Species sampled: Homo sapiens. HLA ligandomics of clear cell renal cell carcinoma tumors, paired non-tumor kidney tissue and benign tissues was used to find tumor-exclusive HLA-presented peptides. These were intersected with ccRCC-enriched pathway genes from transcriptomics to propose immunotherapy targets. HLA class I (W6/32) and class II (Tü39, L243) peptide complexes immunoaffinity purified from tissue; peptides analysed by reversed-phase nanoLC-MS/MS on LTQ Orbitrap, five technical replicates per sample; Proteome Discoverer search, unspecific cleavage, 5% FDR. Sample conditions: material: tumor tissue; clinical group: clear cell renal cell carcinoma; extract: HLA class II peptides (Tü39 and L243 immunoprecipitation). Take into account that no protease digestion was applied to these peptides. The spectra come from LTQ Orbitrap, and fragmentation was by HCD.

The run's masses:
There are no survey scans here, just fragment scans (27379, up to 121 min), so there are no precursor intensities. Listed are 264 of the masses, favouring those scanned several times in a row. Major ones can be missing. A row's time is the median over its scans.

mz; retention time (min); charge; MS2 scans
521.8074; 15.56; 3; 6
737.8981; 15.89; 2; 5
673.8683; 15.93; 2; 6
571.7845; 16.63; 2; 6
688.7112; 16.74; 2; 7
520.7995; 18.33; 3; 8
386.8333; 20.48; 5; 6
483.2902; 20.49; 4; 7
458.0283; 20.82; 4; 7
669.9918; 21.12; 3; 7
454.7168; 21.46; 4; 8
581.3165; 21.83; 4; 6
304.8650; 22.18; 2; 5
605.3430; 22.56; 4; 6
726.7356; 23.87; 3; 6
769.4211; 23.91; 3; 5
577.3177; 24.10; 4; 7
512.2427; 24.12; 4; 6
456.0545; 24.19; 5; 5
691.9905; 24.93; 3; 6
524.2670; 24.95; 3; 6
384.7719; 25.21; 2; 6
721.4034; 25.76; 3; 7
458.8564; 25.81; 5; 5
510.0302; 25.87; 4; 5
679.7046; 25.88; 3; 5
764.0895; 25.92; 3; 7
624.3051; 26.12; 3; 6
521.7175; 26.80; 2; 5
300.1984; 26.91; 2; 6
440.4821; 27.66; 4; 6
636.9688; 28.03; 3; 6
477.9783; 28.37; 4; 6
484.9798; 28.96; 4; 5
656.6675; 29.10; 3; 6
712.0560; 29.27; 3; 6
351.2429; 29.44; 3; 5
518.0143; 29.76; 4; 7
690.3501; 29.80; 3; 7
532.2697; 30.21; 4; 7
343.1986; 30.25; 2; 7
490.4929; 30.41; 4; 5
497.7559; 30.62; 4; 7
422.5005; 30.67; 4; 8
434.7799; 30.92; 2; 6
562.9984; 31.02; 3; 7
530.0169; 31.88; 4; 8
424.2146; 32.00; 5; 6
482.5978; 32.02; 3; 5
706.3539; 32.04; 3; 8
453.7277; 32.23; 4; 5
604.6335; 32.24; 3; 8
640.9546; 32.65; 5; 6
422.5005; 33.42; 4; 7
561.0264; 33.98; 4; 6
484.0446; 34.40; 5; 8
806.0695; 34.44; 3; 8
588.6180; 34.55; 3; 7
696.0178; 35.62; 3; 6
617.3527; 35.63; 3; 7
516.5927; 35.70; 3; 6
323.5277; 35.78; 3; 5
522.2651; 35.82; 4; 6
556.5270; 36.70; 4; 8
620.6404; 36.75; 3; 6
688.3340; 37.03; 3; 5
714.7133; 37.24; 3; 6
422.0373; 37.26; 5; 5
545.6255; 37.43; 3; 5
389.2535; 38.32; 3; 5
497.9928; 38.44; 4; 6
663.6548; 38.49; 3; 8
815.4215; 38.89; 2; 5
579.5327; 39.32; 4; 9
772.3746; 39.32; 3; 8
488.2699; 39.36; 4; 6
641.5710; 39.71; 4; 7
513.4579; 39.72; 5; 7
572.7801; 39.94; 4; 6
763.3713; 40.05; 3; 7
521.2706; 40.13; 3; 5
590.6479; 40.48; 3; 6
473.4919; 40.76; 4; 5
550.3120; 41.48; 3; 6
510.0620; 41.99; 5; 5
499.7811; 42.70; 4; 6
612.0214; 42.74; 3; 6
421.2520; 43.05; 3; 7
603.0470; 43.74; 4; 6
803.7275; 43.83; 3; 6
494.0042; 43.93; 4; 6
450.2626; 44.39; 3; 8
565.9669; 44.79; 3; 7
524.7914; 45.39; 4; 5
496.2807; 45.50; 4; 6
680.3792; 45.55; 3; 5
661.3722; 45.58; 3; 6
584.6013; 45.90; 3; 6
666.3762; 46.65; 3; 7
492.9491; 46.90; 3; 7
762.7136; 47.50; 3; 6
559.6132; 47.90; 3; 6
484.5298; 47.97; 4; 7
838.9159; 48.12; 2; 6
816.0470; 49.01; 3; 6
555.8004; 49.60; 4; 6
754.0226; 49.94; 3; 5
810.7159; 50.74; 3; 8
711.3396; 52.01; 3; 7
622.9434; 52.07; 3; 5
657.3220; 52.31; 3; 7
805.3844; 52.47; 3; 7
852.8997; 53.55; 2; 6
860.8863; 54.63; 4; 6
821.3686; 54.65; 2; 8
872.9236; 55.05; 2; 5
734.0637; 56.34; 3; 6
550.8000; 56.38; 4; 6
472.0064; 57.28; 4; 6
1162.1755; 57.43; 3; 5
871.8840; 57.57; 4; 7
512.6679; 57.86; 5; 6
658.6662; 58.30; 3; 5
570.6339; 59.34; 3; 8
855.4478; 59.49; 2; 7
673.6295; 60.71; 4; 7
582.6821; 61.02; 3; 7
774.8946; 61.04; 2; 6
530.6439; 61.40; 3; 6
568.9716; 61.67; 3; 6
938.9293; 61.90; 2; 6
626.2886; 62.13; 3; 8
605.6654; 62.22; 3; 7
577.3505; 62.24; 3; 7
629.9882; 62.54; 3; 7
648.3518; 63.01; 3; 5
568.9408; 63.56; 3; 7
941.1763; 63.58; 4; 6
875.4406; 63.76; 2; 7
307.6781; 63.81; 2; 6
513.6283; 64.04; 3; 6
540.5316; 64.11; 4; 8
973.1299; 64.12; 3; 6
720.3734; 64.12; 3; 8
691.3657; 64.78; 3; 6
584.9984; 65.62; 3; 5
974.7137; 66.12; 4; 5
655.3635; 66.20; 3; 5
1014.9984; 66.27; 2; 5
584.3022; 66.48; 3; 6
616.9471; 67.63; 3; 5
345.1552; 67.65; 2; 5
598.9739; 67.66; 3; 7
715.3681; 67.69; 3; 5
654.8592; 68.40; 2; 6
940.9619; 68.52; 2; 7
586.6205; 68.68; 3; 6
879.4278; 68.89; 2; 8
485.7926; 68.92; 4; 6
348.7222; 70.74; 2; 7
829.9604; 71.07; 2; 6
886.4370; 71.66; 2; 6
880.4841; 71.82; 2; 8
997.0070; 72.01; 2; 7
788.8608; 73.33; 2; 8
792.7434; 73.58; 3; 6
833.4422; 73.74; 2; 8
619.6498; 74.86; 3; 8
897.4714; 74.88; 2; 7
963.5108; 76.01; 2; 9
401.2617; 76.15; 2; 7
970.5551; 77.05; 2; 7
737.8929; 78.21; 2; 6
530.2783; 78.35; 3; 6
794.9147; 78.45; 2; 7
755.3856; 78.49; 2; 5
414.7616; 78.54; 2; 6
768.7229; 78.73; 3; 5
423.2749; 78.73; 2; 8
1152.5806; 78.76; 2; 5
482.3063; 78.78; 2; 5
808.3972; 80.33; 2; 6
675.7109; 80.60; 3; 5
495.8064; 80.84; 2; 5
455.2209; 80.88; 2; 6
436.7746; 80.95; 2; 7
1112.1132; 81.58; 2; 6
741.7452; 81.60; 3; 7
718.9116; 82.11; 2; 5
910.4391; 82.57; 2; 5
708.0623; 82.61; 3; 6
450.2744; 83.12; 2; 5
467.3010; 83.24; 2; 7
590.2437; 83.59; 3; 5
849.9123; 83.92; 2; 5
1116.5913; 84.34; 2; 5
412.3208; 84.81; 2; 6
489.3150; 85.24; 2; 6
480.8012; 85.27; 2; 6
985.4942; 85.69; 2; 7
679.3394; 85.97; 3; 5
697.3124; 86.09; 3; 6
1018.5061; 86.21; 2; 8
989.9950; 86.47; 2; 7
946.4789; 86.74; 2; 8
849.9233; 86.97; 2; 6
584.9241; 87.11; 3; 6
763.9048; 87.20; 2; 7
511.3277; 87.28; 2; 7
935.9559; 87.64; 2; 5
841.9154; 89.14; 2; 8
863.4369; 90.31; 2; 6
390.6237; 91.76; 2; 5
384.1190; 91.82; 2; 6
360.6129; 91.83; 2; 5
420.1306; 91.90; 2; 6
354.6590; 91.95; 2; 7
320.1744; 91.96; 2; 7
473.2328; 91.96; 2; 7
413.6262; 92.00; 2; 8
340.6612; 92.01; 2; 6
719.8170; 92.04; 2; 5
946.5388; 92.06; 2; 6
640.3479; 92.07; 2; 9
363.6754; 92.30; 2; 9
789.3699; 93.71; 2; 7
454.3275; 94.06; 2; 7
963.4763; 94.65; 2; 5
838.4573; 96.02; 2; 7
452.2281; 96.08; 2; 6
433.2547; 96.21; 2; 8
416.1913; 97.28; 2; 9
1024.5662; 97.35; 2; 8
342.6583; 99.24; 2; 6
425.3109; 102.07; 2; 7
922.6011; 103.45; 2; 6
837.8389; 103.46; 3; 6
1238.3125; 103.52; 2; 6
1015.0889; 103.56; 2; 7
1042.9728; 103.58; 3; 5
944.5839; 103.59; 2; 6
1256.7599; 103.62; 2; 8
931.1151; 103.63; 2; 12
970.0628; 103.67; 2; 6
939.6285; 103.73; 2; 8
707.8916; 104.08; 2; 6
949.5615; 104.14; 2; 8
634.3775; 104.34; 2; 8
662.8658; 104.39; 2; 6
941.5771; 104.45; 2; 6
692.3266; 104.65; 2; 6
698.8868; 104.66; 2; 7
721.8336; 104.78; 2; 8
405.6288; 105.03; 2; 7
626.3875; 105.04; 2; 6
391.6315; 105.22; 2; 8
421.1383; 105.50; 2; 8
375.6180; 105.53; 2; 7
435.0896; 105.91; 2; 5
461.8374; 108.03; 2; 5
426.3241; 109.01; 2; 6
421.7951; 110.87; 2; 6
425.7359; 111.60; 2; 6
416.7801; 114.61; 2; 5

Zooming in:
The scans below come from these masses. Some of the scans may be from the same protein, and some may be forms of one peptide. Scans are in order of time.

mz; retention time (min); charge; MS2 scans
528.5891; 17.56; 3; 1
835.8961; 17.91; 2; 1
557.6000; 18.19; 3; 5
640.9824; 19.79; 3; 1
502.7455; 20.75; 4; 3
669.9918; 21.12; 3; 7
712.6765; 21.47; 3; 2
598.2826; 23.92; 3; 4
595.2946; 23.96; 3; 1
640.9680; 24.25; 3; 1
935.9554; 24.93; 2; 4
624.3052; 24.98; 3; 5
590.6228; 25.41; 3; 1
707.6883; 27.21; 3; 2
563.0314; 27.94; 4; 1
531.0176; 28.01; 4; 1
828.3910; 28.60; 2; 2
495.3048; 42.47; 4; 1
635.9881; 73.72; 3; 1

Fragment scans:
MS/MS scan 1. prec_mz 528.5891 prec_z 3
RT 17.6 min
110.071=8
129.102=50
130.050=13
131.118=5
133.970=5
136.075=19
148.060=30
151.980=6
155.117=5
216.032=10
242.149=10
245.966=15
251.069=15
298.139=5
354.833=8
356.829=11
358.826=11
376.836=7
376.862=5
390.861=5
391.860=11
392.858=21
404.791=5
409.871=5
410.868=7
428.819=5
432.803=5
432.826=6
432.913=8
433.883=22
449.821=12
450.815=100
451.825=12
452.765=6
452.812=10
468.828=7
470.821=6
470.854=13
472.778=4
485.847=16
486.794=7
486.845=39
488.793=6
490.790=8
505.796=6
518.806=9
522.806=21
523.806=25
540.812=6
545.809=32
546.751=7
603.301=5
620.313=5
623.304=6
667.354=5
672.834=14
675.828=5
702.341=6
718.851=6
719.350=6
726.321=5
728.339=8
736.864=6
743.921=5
Ion assignments: 110.071 -> immonium H | 130.050 -> y1-H2O | 136.075 -> immonium Y | 148.060 -> y1 | 251.069 -> y2 | 298.139 -> b3-NH3 | 718.851 -> b12^2+ | 719.350 -> b12^2+ iso1
Match: KADYEKHKVYACE - strong
From: Immunoglobulin kappa constant (IGKC, P01834) (or a close relative)

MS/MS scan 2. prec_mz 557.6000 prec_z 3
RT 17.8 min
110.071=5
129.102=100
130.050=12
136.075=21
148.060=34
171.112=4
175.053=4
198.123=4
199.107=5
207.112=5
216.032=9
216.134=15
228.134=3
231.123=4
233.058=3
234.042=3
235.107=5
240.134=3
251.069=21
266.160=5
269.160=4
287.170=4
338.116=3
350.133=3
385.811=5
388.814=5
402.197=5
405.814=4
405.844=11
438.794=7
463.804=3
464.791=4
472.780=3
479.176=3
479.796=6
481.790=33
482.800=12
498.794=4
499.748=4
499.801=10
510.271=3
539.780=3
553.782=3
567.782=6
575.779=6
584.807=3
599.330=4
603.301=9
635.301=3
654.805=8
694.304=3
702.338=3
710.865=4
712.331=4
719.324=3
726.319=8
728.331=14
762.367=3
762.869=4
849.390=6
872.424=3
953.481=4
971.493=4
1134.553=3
Against scan 1, this peptide measures about 87.03 Da heavier. Shared peaks include scan 1's y1 and y2. Shifted by that mass, divided by the ion's charge: scan 1's b12^2+ to 762.367 (b13^2+ here).
Ion assignments: 110.071 -> immonium H | 130.050 -> y1-H2O | 136.075 -> immonium Y | 148.060 -> y1 | 198.123 -> b2-H2O | 199.107 -> b2-NH3 | 216.134 -> b2 | 233.058 -> y2-H2O | 251.069 -> y2 | 269.160 -> b3-H2O | 287.170 -> b3 | 338.116 -> internal YAC | 350.133 -> internal ADY | 402.197 -> b4 | 479.176 -> internal ADYE | 584.807 -> b10-H2O^2+ | 635.301 -> y10^2+ | 694.304 -> b6 | 710.865 -> b12^2+ | 712.331 -> y6 | 719.324 -> y12-H2O^2+ | 728.331 -> y12^2+ | 762.367 -> b13^2+ | 762.869 -> b13^2+ iso1 | 849.390 -> y7
Match: SKADYEKHKVYACE - very strong
From: Immunoglobulin kappa constant (IGKC, P01834) (or a close relative)

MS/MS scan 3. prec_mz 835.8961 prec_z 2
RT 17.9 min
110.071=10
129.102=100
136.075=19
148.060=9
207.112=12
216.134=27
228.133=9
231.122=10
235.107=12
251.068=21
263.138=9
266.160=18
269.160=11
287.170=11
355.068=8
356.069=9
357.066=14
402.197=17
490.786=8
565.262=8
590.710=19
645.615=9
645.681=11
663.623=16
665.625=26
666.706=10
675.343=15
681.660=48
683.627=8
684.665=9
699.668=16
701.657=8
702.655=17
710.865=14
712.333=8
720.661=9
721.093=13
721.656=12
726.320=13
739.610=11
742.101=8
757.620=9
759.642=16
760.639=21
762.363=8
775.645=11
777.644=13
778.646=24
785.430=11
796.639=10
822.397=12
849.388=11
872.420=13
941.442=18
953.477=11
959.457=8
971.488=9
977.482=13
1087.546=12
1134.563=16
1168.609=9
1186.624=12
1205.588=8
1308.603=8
Same neutral mass as scan 2, in a different charge state and at about the same time. The peaks in common include scan 2's b3, b4, b12^2+, b13^2+, y1, y2, y6 and y7.
Ion assignments: 110.071 -> immonium H | 136.075 -> immonium Y | 148.060 -> y1 | 216.134 -> b2 | 251.068 -> y2 | 269.160 -> b3-H2O | 287.170 -> b3 | 402.197 -> b4 | 565.262 -> b5 | 675.343 -> b11^2+ | 710.865 -> b12^2+ | 712.333 -> y6 | 762.363 -> b13^2+ | 822.397 -> b7 | 849.388 -> y7 | 941.442 -> b8-H2O | 959.457 -> b8 | 977.482 -> y8 | 1087.546 -> b9 | 1168.609 -> b10-H2O | 1186.624 -> b10
Match: SKADYEKHKVYACE - very strong
From: Immunoglobulin kappa constant (IGKC, P01834) (or a close relative)

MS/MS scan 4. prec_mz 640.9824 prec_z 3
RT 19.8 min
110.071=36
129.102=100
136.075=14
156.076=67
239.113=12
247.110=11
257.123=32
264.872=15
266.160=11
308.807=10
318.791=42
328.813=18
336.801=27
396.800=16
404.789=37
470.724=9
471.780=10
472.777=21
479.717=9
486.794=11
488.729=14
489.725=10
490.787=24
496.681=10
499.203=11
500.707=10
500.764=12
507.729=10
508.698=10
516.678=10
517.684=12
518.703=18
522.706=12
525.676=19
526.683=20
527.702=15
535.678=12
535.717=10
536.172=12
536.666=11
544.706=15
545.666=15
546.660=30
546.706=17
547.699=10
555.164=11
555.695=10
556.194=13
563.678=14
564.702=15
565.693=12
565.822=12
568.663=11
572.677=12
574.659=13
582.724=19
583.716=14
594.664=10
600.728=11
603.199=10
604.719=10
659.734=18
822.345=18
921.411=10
Ion assignments: 110.071 -> immonium H | 136.075 -> immonium Y | 156.076 -> y1 | 239.113 -> y2-H2O | 257.123 -> y2 | 500.764 -> b8^2+ | 822.345 -> y7 | 921.411 -> y8
Match: KADYEKHKVYACEVTH - strong
From: Immunoglobulin kappa constant (IGKC, P01834) (or a close relative)

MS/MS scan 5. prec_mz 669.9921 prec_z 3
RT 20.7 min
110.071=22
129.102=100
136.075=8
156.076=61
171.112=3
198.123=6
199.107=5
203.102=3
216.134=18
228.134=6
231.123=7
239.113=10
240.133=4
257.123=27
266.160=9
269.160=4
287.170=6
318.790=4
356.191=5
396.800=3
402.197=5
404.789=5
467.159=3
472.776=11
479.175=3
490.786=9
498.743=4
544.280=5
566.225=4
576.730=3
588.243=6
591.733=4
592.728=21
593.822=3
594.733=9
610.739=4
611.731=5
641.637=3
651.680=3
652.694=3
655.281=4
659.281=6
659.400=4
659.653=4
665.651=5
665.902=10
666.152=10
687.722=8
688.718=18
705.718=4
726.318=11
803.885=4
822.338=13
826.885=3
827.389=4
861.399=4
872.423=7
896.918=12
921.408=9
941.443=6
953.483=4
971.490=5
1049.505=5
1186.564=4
Relative to scan 4, this peptide measures about 87.03 Da heavier. Shared peaks include scan 4's y1, y2, y7 and y8. Shifted by that mass, divided by the ion's charge: scan 4's b8^2+ to 544.280 (b9^2+ here).
Ion assignments: 110.071 -> immonium H | 136.075 -> immonium Y | 156.076 -> y1 | 198.123 -> b2-H2O | 199.107 -> b2-NH3 | 216.134 -> b2 | 239.113 -> y2-H2O | 257.123 -> y2 | 266.160 -> internal KH | 269.160 -> b3-H2O | 287.170 -> b3 | 356.191 -> y3 | 402.197 -> b4 | 467.159 -> internal YACE | 479.175 -> internal ADYE | 544.280 -> b9^2+ | 588.243 -> y5 | 659.281 -> y6 | 803.885 -> y13^2+ | 822.338 -> y7 | 826.885 -> b14^2+ | 827.389 -> b14^2+ iso1 | 861.399 -> y14^2+ | 896.918 -> y15^2+ | 921.408 -> y8 | 941.443 -> b8-H2O | 1049.505 -> y9 | 1186.564 -> y10
Match: SKADYEKHKVYACEVTH - very strong
From: Immunoglobulin kappa constant (IGKC, P01834) (or a close relative)

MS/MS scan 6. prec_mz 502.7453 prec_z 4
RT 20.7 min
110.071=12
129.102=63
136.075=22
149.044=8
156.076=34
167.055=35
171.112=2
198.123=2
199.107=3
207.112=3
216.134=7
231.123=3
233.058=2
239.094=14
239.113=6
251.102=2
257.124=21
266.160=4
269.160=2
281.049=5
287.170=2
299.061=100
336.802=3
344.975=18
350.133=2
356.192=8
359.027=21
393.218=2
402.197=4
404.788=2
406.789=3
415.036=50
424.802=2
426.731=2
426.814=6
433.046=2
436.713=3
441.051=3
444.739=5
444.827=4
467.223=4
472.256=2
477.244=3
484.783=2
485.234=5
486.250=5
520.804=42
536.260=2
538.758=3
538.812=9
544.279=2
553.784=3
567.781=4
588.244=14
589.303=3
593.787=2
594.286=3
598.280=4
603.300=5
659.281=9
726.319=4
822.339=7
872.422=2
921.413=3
The same neutral mass as scan 5, in a different charge state and at about the same time. Recurring here: that scan's b9^2+, y1, y2, y3, y5, y6, y7 and y8.
Ion assignments: 110.071 -> immonium H | 136.075 -> immonium Y | 156.076 -> y1 | 198.123 -> b2-H2O | 199.107 -> b2-NH3 | 216.134 -> b2 | 239.113 -> y2-H2O | 257.124 -> y2 | 269.160 -> b3-H2O | 287.170 -> b3 | 350.133 -> internal ADY | 356.192 -> y3 | 402.197 -> b4 | 467.223 -> y4-H2O | 485.234 -> y4 | 536.260 -> y13^3+ | 544.279 -> b9^2+ | 588.244 -> y5 | 593.787 -> y10^2+ | 594.286 -> y10^2+ iso1 | 598.280 -> y15^3+ | 659.281 -> y6 | 822.339 -> y7 | 921.413 -> y8
Match: SKADYEKHKVYACEVTH - very strong
From: Immunoglobulin kappa constant (IGKC, P01834) (or a close relative)

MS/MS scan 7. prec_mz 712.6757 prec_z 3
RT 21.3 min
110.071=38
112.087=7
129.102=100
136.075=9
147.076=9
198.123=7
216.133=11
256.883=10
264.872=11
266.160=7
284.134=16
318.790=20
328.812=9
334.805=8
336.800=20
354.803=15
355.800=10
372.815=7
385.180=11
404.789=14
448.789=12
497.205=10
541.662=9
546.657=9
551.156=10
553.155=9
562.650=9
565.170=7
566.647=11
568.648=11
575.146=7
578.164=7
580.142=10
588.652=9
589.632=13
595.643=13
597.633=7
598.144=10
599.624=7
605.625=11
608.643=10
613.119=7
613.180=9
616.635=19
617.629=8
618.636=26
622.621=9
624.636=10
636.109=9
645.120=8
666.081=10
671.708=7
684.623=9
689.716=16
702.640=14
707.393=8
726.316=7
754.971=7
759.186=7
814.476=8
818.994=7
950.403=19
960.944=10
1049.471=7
Against scan 5, this peptide measures about 128.05 Da heavier. The peaks in common include that scan's b2. Moved by the same mass, divided by the ion's charge: that scan's y1 to 284.134 (y2 here), y2 to 385.180 (y3 here), y7 to 950.403 (y8 here), y8 to 1049.471 (y9 here), y15^2+ to 960.944 (y16^2+ here).
Ion assignments: 110.071 -> immonium H | 136.075 -> immonium Y | 147.076 -> y1 | 198.123 -> b2-H2O | 216.133 -> b2 | 284.134 -> y2 | 385.180 -> y3 | 950.403 -> y8 | 960.944 -> y16^2+ | 1049.471 -> y9
Match: SKADYEKHKVYACEVTHQ - strong
From: Immunoglobulin kappa constant (IGKC, P01834) (or a close relative)

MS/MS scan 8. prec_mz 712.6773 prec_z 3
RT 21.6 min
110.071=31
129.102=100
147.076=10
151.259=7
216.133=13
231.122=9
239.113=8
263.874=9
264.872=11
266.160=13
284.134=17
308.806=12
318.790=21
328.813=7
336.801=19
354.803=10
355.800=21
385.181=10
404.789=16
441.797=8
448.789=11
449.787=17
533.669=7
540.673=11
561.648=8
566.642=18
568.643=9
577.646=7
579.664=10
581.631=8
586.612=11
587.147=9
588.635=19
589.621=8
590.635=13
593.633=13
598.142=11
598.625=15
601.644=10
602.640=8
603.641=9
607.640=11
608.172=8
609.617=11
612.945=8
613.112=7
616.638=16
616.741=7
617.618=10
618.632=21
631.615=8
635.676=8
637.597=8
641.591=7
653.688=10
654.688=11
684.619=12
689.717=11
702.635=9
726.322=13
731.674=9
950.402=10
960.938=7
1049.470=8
Same precursor as scan 7 and at about the same time. The peaks in common include scan 7's b2, y1, y2, y3, y8, y9 and y16^2+.
Ion assignments: 110.071 -> immonium H | 147.076 -> y1 | 216.133 -> b2 | 284.134 -> y2 | 385.181 -> y3 | 950.402 -> y8 | 960.938 -> y16^2+ | 1049.470 -> y9
Match: SKADYEKHKVYACEVTHQ - strong
From: Immunoglobulin kappa constant (IGKC, P01834) (or a close relative)

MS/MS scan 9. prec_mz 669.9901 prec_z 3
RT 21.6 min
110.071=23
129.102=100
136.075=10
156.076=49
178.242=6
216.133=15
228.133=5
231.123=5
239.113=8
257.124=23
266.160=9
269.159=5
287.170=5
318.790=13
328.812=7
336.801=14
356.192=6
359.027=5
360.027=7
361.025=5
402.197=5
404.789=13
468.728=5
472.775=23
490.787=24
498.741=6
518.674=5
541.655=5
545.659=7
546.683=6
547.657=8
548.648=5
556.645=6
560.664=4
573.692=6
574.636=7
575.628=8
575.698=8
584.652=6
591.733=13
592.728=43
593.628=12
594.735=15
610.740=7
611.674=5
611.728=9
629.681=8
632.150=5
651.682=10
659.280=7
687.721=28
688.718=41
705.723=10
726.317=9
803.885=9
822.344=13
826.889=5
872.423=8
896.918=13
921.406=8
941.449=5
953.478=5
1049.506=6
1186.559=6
Same neutral mass as scan 6, at another charge. The peaks in common include scan 6's b3, b4, y1, y2, y3, y6, y7 and y8.
Ion assignments: 110.071 -> immonium H | 136.075 -> immonium Y | 156.076 -> y1 | 216.133 -> b2 | 239.113 -> y2-H2O | 257.124 -> y2 | 269.159 -> b3-H2O | 287.170 -> b3 | 356.192 -> y3 | 402.197 -> b4 | 659.280 -> y6 | 803.885 -> y13^2+ | 822.344 -> y7 | 826.889 -> b14^2+ | 896.918 -> y15^2+ | 921.406 -> y8 | 941.449 -> b8-H2O | 1049.506 -> y9 | 1186.559 -> y10
Match: SKADYEKHKVYACEVTH - very strong
From: Immunoglobulin kappa constant (IGKC, P01834) (or a close relative)

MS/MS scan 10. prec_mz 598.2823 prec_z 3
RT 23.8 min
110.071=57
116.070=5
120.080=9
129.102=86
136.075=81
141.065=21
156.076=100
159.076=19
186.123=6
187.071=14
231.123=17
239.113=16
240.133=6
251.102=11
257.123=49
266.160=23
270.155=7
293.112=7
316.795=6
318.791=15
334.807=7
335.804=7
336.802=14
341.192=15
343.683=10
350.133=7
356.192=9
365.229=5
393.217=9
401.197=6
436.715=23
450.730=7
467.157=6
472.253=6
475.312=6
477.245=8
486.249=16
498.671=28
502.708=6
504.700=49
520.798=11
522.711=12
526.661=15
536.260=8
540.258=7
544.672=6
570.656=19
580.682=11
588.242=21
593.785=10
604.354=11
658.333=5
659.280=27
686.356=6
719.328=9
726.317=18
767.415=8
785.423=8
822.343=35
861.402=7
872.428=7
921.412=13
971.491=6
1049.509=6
Compared with scan 4, the neutral mass is about 128.10 Da lighter. Recurring here: that scan's y1, y2, y7 and y8. Moved by the same mass, divided by the ion's charge: that scan's b8^2+ to 436.715 (b7^2+ here).
Ion assignments: 110.071 -> immonium H | 136.075 -> immonium Y | 156.076 -> y1 | 159.076 -> a2 | 187.071 -> b2 | 239.113 -> y2-H2O | 257.123 -> y2 | 266.160 -> internal KH | 293.112 -> internal YE | 350.133 -> b3 | 356.192 -> y3 | 365.229 -> internal HKV | 436.715 -> b7^2+ | 467.157 -> internal YACE | 477.245 -> b8-H2O^2+ | 486.249 -> b8^2+ | 536.260 -> y13^3+ | 588.242 -> y5 | 593.785 -> y10^2+ | 659.280 -> y6 | 719.328 -> b12^2+ | 726.317 -> b6-H2O | 822.343 -> y7 | 861.402 -> y14^2+ | 872.428 -> b7 | 921.412 -> y8 | 971.491 -> b8 | 1049.509 -> y9
Match: ADYEKHKVYACEVTH - very strong
From: Immunoglobulin kappa constant (IGKC, P01834) (or a close relative)

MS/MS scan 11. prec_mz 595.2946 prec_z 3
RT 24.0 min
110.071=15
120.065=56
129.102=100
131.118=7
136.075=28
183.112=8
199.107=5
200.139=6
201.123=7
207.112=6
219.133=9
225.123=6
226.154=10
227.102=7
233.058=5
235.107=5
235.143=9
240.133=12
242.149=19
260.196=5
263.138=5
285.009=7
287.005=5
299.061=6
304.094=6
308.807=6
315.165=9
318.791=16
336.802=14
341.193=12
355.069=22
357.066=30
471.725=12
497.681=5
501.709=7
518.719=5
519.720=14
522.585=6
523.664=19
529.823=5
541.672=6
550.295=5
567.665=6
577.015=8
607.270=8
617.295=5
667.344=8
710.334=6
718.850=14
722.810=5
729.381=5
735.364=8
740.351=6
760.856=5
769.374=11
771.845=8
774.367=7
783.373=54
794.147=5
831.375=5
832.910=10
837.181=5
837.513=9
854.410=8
Ion assignments: 110.071 -> immonium H | 120.065 -> y1 | 136.075 -> immonium Y | 183.112 -> b2-NH3 | 200.139 -> b2 | 201.123 -> y2-H2O | 219.133 -> y2 | 304.094 -> internal ACE | 315.165 -> b3 | 550.295 -> b9^2+ | 607.270 -> b5 | 667.344 -> b11^2+ | 710.334 -> b12-NH3^2+ | 718.850 -> b12^2+ | 735.364 -> b6 | 774.367 -> b13-H2O^2+ | 783.373 -> b13^2+ | 832.910 -> b14^2+ | 854.410 -> b7-H2O
Match: KADYEKHKVYACEVT - very strong
From: Immunoglobulin kappa constant (IGKC, P01834) (or a close relative)

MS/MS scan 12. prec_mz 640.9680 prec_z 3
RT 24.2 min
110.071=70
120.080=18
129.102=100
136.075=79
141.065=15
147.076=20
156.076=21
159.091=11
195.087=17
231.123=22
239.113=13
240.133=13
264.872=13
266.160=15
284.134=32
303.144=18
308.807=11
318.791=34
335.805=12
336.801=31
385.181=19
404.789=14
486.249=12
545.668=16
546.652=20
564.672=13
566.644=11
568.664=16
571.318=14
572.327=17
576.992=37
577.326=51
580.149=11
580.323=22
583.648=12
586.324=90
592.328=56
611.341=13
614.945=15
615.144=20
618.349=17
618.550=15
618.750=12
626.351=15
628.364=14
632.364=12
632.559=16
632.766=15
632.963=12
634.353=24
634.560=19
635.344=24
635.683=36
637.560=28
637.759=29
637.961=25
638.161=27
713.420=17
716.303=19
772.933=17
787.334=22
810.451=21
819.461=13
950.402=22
Relative to scan 10, this peptide measures about 128.06 Da heavier. The peaks in common include scan 10's b8^2+. Shifted by that mass: that scan's y1 to 284.134 (y2 here), y2 to 385.181 (y3 here), y5 to 716.303 (y6 here), y6 to 787.334 (y7 here), y7 to 950.402 (y8 here).
Ion assignments: 110.071 -> immonium H | 136.075 -> immonium Y | 147.076 -> y1 | 284.134 -> y2 | 385.181 -> y3 | 486.249 -> b8^2+ | 716.303 -> y6 | 787.334 -> y7 | 950.402 -> y8
Match: ADYEKHKVYACEVTHQ - strong
From: Immunoglobulin kappa constant (IGKC, P01834) (or a close relative)

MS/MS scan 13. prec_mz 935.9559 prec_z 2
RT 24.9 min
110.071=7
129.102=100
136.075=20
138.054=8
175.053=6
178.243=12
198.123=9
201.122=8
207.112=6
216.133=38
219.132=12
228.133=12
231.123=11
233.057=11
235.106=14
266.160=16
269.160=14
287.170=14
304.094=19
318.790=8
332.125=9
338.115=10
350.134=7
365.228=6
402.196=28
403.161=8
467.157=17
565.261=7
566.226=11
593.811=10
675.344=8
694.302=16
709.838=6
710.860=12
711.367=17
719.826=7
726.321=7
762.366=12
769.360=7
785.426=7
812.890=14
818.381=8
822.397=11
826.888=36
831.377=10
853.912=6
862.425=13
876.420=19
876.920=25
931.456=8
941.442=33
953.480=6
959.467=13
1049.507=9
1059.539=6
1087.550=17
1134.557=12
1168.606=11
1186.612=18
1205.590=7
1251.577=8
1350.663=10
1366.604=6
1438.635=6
Relative to scan 11, the neutral mass is about 87.04 Da heavier. Shared peaks include that scan's y2. Shifted by that mass, divided by the ion's charge: that scan's b2 to 287.170 (b3 here), b3 to 402.196 (b4 here), b5 to 694.302 (b6 here), b6 to 822.397 (b7 here), b9^2+ to 593.811 (b10^2+ here).
Ion assignments: 110.071 -> immonium H | 136.075 -> immonium Y | 175.053 -> internal AC | 198.123 -> b2-H2O | 201.122 -> y2-H2O | 207.112 -> internal YA-CO | 216.133 -> b2 | 219.132 -> y2 | 233.057 -> internal CE | 235.106 -> internal YA | 266.160 -> internal KH | 269.160 -> b3-H2O | 287.170 -> b3 | 304.094 -> internal ACE | 332.125 -> internal CEV | 338.115 -> internal YAC | 350.134 -> internal ADY | 365.228 -> internal HKV | 402.196 -> b4 | 403.161 -> internal ACEV | 467.157 -> internal YACE | 565.261 -> b5 | 593.811 -> b10^2+ | 675.344 -> b11^2+ | 694.302 -> b6 | 710.860 -> b12^2+ | 711.367 -> b12^2+ iso1 | 762.366 -> b13^2+ | 818.381 -> b14-NH3^2+ | 822.397 -> b7 | 826.888 -> b14^2+ | 876.420 -> b15^2+ | 876.920 -> b15^2+ iso1 | 941.442 -> b8-H2O | 1049.507 -> y9 | 1087.550 -> b9 | 1168.606 -> b10-H2O | 1186.612 -> b10
Match: SKADYEKHKVYACEVT - very strong
From: Immunoglobulin kappa constant (IGKC, P01834) (or a close relative)

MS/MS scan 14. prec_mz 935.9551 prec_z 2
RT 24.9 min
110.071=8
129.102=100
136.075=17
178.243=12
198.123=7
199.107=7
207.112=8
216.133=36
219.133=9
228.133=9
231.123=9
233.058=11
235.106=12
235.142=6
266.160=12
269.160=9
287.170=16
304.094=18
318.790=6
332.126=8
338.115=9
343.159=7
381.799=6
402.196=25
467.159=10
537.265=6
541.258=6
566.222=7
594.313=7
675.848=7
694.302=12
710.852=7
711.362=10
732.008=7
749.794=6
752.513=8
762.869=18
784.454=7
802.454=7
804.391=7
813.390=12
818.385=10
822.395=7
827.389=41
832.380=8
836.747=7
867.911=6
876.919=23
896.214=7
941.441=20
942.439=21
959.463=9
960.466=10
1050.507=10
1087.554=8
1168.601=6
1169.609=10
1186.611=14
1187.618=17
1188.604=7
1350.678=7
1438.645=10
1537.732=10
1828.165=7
The same precursor as scan 13 and at about the same time. Recurring here: scan 13's b3, b4, b6, b7, b9, b10, b12^2+ and y2.
Ion assignments: 110.071 -> immonium H | 136.075 -> immonium Y | 198.123 -> b2-H2O | 199.107 -> b2-NH3 | 216.133 -> b2 | 219.133 -> y2 | 269.160 -> b3-H2O | 287.170 -> b3 | 304.094 -> internal ACE | 332.126 -> internal CEV | 338.115 -> internal YAC | 402.196 -> b4 | 467.159 -> internal YACE | 694.302 -> b6 | 710.852 -> b12^2+ | 804.391 -> b7-H2O | 822.395 -> b7 | 867.911 -> b15-NH3^2+ | 941.441 -> b8-H2O | 942.439 -> b8-NH3 | 959.463 -> b8 | 960.466 -> b8 iso1 | 1087.554 -> b9 | 1168.601 -> b10-H2O | 1186.611 -> b10 | 1187.618 -> b10 iso1
Match: SKADYEKHKVYACEVT - very strong
From: Immunoglobulin kappa constant (IGKC, P01834) (or a close relative)

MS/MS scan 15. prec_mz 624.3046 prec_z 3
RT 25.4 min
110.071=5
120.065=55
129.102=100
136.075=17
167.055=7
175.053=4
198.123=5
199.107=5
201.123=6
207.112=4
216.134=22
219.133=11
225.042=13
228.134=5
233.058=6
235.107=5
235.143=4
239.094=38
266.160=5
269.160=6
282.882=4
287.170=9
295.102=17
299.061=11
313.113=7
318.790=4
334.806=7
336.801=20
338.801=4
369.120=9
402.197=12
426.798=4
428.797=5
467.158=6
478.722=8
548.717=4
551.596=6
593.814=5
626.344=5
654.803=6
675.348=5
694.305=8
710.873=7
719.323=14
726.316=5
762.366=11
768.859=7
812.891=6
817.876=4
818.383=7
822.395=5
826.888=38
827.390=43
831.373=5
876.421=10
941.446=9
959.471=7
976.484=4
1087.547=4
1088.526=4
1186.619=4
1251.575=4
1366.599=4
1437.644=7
Same neutral mass as scan 14, in a different charge state and at about the same time. Recurring here: that scan's b2, b3, b4, b6, b7, b9, b10 and y2.
Ion assignments: 110.071 -> immonium H | 120.065 -> y1 | 136.075 -> immonium Y | 198.123 -> b2-H2O | 199.107 -> b2-NH3 | 201.123 -> y2-H2O | 216.134 -> b2 | 219.133 -> y2 | 269.160 -> b3-H2O | 287.170 -> b3 | 402.197 -> b4 | 467.158 -> internal YACE | 593.814 -> b10^2+ | 675.348 -> b11^2+ | 694.305 -> b6 | 762.366 -> b13^2+ | 817.876 -> b14-H2O^2+ | 818.383 -> b14-NH3^2+ | 822.395 -> b7 | 826.888 -> b14^2+ | 827.390 -> b14^2+ iso1 | 876.421 -> b15^2+ | 941.446 -> b8-H2O | 1087.547 -> b9 | 1186.619 -> b10
Match: SKADYEKHKVYACEVT - very strong
From: Immunoglobulin kappa constant (IGKC, P01834) (or a close relative)

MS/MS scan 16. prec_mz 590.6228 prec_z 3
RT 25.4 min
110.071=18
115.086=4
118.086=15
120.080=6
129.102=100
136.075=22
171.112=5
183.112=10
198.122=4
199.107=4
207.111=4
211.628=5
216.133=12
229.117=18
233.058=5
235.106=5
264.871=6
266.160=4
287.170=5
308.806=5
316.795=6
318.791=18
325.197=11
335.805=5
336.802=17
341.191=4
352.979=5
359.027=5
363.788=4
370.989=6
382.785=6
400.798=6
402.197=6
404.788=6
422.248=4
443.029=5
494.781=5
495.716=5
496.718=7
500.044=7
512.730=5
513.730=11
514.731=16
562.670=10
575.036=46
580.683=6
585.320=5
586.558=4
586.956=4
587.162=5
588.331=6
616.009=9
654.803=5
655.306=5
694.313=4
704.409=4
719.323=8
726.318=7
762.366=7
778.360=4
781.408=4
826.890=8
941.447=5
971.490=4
Compared with scan 2, the neutral mass is about 99.07 Da heavier. Shared peaks include scan 2's b2, b3, b4 and b13^2+.
Ion assignments: 110.071 -> immonium H | 118.086 -> y1 | 136.075 -> immonium Y | 198.122 -> b2-H2O | 199.107 -> b2-NH3 | 216.133 -> b2 | 229.117 -> y2-H2O | 287.170 -> b3 | 402.197 -> b4 | 762.366 -> b13^2+ | 826.890 -> b14^2+ | 941.447 -> b8-H2O
Match: SKADYEKHKVYACEV - strong
From: Immunoglobulin kappa constant (IGKC, P01834) (or a close relative)

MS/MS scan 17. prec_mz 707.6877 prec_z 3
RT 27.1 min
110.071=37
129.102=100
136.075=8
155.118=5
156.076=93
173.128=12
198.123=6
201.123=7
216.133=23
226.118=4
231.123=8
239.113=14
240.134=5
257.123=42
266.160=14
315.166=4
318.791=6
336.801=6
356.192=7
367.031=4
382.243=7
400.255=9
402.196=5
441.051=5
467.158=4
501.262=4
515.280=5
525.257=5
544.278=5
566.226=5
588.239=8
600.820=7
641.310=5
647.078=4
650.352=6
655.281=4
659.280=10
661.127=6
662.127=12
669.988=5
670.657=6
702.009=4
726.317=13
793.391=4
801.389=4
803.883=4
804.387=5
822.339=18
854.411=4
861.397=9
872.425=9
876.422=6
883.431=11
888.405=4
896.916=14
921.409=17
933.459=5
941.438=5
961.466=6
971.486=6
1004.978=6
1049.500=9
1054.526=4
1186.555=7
Relative to scan 5, this peptide measures about 113.09 Da heavier. Recurring here: scan 5's y6, y7, y8, y9, y10, y13^2+, y14^2+ and y15^2+. Shifted by that mass, divided by the ion's charge: scan 5's b3 to 400.255 (b4 here), b4 to 515.280 (b5 here), b9^2+ to 600.820 (b10^2+ here), b14^2+ to 883.431 (b15^2+ here).
Ion assignments: 110.071 -> immonium H | 136.075 -> immonium Y | 156.076 -> y1 | 173.128 -> a2 | 198.123 -> internal SK-H2O | 201.123 -> b2 | 216.133 -> internal SK | 239.113 -> y2-H2O | 257.123 -> y2 | 266.160 -> internal KH | 315.166 -> internal KAD | 356.192 -> y3 | 382.243 -> b4-H2O | 400.255 -> b4 | 402.196 -> internal SKAD | 467.158 -> internal YACE | 515.280 -> b5 | 525.257 -> y9^2+ | 588.239 -> y5 | 600.820 -> b10^2+ | 650.352 -> b11^2+ | 659.280 -> y6 | 669.988 -> y17^3+ | 702.009 -> prec-NH3^3+ | 803.883 -> y13^2+ | 804.387 -> y13^2+ iso1 | 822.339 -> y7 | 861.397 -> y14^2+ | 883.431 -> b15^2+ | 888.405 -> y15-NH3^2+ | 896.916 -> y15^2+ | 921.409 -> y8 | 1049.500 -> y9 | 1054.526 -> b9-H2O | 1186.555 -> y10
Match: LSKADYEKHKVYACEVTH - very strong
From: Immunoglobulin kappa constant (IGKC, P01834) (or a close relative)

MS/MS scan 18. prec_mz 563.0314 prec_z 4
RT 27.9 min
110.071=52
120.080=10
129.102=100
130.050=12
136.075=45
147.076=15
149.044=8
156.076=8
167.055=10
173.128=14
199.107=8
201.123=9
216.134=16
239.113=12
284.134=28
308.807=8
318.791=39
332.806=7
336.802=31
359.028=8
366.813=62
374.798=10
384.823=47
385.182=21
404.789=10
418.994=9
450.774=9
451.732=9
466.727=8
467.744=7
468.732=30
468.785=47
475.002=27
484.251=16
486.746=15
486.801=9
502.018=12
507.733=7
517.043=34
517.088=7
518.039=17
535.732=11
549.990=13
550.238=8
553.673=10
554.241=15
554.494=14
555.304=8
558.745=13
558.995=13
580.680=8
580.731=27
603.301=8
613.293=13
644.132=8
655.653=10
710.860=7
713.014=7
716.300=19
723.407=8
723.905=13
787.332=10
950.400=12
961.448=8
Compared with scan 8, the neutral mass is about 113.09 Da heavier. Recurring here: that scan's y1, y2, y3 and y8.
Ion assignments: 110.071 -> immonium H | 130.050 -> y1-NH3 | 136.075 -> immonium Y | 147.076 -> y1 | 173.128 -> a2 | 201.123 -> b2 | 284.134 -> y2 | 385.182 -> y3 | 484.251 -> y4 | 613.293 -> y5 | 716.300 -> y6 | 787.332 -> y7 | 950.400 -> y8
Match: LSKADYEKHKVYACEVTHQ - very strong
From: Immunoglobulin kappa constant (IGKC, P01834) (or a close relative)

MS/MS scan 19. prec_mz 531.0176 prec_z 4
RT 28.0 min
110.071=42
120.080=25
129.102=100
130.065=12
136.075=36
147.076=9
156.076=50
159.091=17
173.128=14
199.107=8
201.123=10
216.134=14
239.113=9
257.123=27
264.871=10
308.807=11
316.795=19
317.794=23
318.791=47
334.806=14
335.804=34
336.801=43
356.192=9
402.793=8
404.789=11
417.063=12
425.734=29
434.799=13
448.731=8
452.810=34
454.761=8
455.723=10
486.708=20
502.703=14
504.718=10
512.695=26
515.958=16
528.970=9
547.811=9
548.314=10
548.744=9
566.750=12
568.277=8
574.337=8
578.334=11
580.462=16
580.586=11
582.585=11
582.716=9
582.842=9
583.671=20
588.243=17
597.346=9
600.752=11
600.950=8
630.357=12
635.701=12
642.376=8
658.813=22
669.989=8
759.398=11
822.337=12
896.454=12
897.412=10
Same neutral mass as scan 17, at another charge. Shared peaks include scan 17's b2, y1, y2, y3, y5, y7 and y17^3+.
Ion assignments: 110.071 -> immonium H | 136.075 -> immonium Y | 156.076 -> y1 | 173.128 -> a2 | 201.123 -> b2 | 239.113 -> y2-H2O | 257.123 -> y2 | 356.192 -> y3 | 588.243 -> y5 | 669.989 -> y17^3+ | 822.337 -> y7
Match: LSKADYEKHKVYACEVTH - strong
From: Immunoglobulin kappa constant (IGKC, P01834) (or a close relative)

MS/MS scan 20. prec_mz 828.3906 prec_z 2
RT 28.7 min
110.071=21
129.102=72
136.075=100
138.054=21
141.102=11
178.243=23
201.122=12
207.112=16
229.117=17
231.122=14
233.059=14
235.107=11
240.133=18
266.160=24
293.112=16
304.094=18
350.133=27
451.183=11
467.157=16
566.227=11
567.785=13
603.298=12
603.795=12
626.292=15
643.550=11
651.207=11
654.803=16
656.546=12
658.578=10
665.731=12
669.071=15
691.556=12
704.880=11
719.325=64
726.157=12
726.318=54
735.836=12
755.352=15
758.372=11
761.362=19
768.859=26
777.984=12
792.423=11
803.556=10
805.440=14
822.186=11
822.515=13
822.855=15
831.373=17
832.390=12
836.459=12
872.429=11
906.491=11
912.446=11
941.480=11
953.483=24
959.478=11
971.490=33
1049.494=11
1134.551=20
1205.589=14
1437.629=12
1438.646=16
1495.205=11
Compared with scan 11, the neutral mass is about 128.10 Da lighter. Shifted by that mass, divided by the ion's charge: scan 11's b11^2+ to 603.298 (b10^2+ here), b12^2+ to 654.803 (b11^2+ here), b13^2+ to 719.325 (b12^2+ here), b14^2+ to 768.859 (b13^2+ here).
Ion assignments: 110.071 -> immonium H | 136.075 -> immonium Y | 201.122 -> y2-H2O | 207.112 -> internal YA-CO | 229.117 -> internal EV | 233.059 -> internal CE | 235.107 -> internal YA | 266.160 -> internal KH | 293.112 -> internal YE | 304.094 -> internal ACE | 350.133 -> b3 | 451.183 -> y4 | 467.157 -> internal YACE | 567.785 -> b9^2+ | 603.298 -> b10^2+ | 603.795 -> b10^2+ iso1 | 654.803 -> b11^2+ | 719.325 -> b12^2+ | 726.318 -> b6-H2O | 768.859 -> b13^2+ | 872.429 -> b7 | 912.446 -> y8 | 953.483 -> b8-H2O | 971.490 -> b8 | 1049.494 -> y9 | 1134.551 -> b9 | 1205.589 -> b10 | 1437.629 -> b12
Match: ADYEKHKVYACEVT - very strong
From: Immunoglobulin kappa constant (IGKC, P01834) (or a close relative)

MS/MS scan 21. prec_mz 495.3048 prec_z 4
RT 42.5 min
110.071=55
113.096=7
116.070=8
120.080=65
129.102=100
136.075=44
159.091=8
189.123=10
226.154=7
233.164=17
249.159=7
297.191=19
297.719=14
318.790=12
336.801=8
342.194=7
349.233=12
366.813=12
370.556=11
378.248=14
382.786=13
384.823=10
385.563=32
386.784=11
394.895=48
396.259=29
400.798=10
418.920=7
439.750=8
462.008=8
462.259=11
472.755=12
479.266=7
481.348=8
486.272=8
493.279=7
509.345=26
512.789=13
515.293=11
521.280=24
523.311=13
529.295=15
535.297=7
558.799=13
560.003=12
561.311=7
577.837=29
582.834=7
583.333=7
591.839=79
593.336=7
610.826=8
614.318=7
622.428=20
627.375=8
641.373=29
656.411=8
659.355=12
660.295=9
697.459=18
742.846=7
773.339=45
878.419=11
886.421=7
Ion assignments: 110.071 -> immonium H | 120.080 -> immonium F | 189.123 -> y2 | 297.191 -> internal PAK | 349.233 -> y7^2+ | 394.895 -> b10^3+ | 396.259 -> internal VPAK | 509.345 -> internal PAKVI | 515.293 -> b4 | 523.311 -> b9^2+ | 582.834 -> b10-H2O^2+ | 583.333 -> b10-H2O^2+ iso1 | 591.839 -> b10^2+ | 622.428 -> internal PAKVII | 641.373 -> b11^2+ | 697.459 -> y7
Match: RKTEAKAFLHVPAKVIIG - strong
From: Nidogen-1 (NID1, P14543)

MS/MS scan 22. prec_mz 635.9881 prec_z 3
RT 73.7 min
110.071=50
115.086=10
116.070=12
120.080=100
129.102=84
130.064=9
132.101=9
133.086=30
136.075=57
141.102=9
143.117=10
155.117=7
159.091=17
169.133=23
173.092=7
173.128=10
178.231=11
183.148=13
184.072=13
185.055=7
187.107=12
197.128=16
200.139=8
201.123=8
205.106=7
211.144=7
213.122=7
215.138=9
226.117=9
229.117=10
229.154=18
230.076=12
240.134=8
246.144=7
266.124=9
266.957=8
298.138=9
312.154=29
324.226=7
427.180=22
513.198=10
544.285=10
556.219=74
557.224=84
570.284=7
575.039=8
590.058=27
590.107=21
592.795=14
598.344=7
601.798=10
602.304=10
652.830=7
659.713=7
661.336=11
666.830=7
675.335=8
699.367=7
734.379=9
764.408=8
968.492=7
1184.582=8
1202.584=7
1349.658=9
Ion assignments: 110.071 -> immonium H | 120.080 -> immonium F | 132.101 -> y1 | 229.117 -> y2-NH3 | 246.144 -> y2 | 266.124 -> b2 | 312.154 -> internal PVD | 592.795 -> b10-H2O^2+ | 601.798 -> b10^2+ | 602.304 -> b10^2+ iso1 | 675.335 -> b11^2+ | 764.408 -> b6 | 968.492 -> b8 | 1184.582 -> b10-H2O | 1202.584 -> b10 | 1349.658 -> b11
Match: HQKEIQGFFSFPVDNL - strong
From: Phosphoribosyl pyrophosphate synthase-associated protein 1 (PRPSAP1, Q14558)

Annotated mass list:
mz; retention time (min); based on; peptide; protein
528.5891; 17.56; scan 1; KADYEKHKVYACE; IGKC (or a close relative)
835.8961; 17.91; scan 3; SKADYEKHKVYACE; IGKC (or a close relative)
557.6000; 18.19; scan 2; SKADYEKHKVYACE; IGKC (or a close relative)
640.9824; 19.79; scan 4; KADYEKHKVYACEVTH; IGKC (or a close relative)
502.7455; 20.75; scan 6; SKADYEKHKVYACEVTH; IGKC (or a close relative)
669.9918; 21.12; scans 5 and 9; SKADYEKHKVYACEVTH; IGKC (or a close relative)
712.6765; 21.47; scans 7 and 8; SKADYEKHKVYACEVTHQ; IGKC (or a close relative)
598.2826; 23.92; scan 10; ADYEKHKVYACEVTH; IGKC (or a close relative)
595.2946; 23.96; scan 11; KADYEKHKVYACEVT; IGKC (or a close relative)
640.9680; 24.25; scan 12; ADYEKHKVYACEVTHQ; IGKC (or a close relative)
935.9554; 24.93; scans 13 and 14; SKADYEKHKVYACEVT; IGKC (or a close relative)
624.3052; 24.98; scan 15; SKADYEKHKVYACEVT; IGKC (or a close relative)
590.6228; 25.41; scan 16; SKADYEKHKVYACEV; IGKC (or a close relative)
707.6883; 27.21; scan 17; LSKADYEKHKVYACEVTH; IGKC (or a close relative)
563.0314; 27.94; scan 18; LSKADYEKHKVYACEVTHQ; IGKC (or a close relative)
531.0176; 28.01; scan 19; LSKADYEKHKVYACEVTH; IGKC (or a close relative)
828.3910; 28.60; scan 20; ADYEKHKVYACEVT; IGKC (or a close relative)
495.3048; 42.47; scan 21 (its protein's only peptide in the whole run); RKTEAKAFLHVPAKVIIG; NID1 (rests on one peptide)
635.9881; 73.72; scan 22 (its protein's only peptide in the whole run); HQKEIQGFFSFPVDNL; PRPSAP1 (rests on one peptide)

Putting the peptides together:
- Scans 1, 2, 3, 4, 5, 6, 7, 8, 9, 10, 11, 12, 13, 14, 15, 16, 17, 18, 19 and 20: 13 peptides of Immunoglobulin kappa constant (IGKC, P01834). These scans cover residues 74-92 of its 107 residues. Each could also come from a close relative.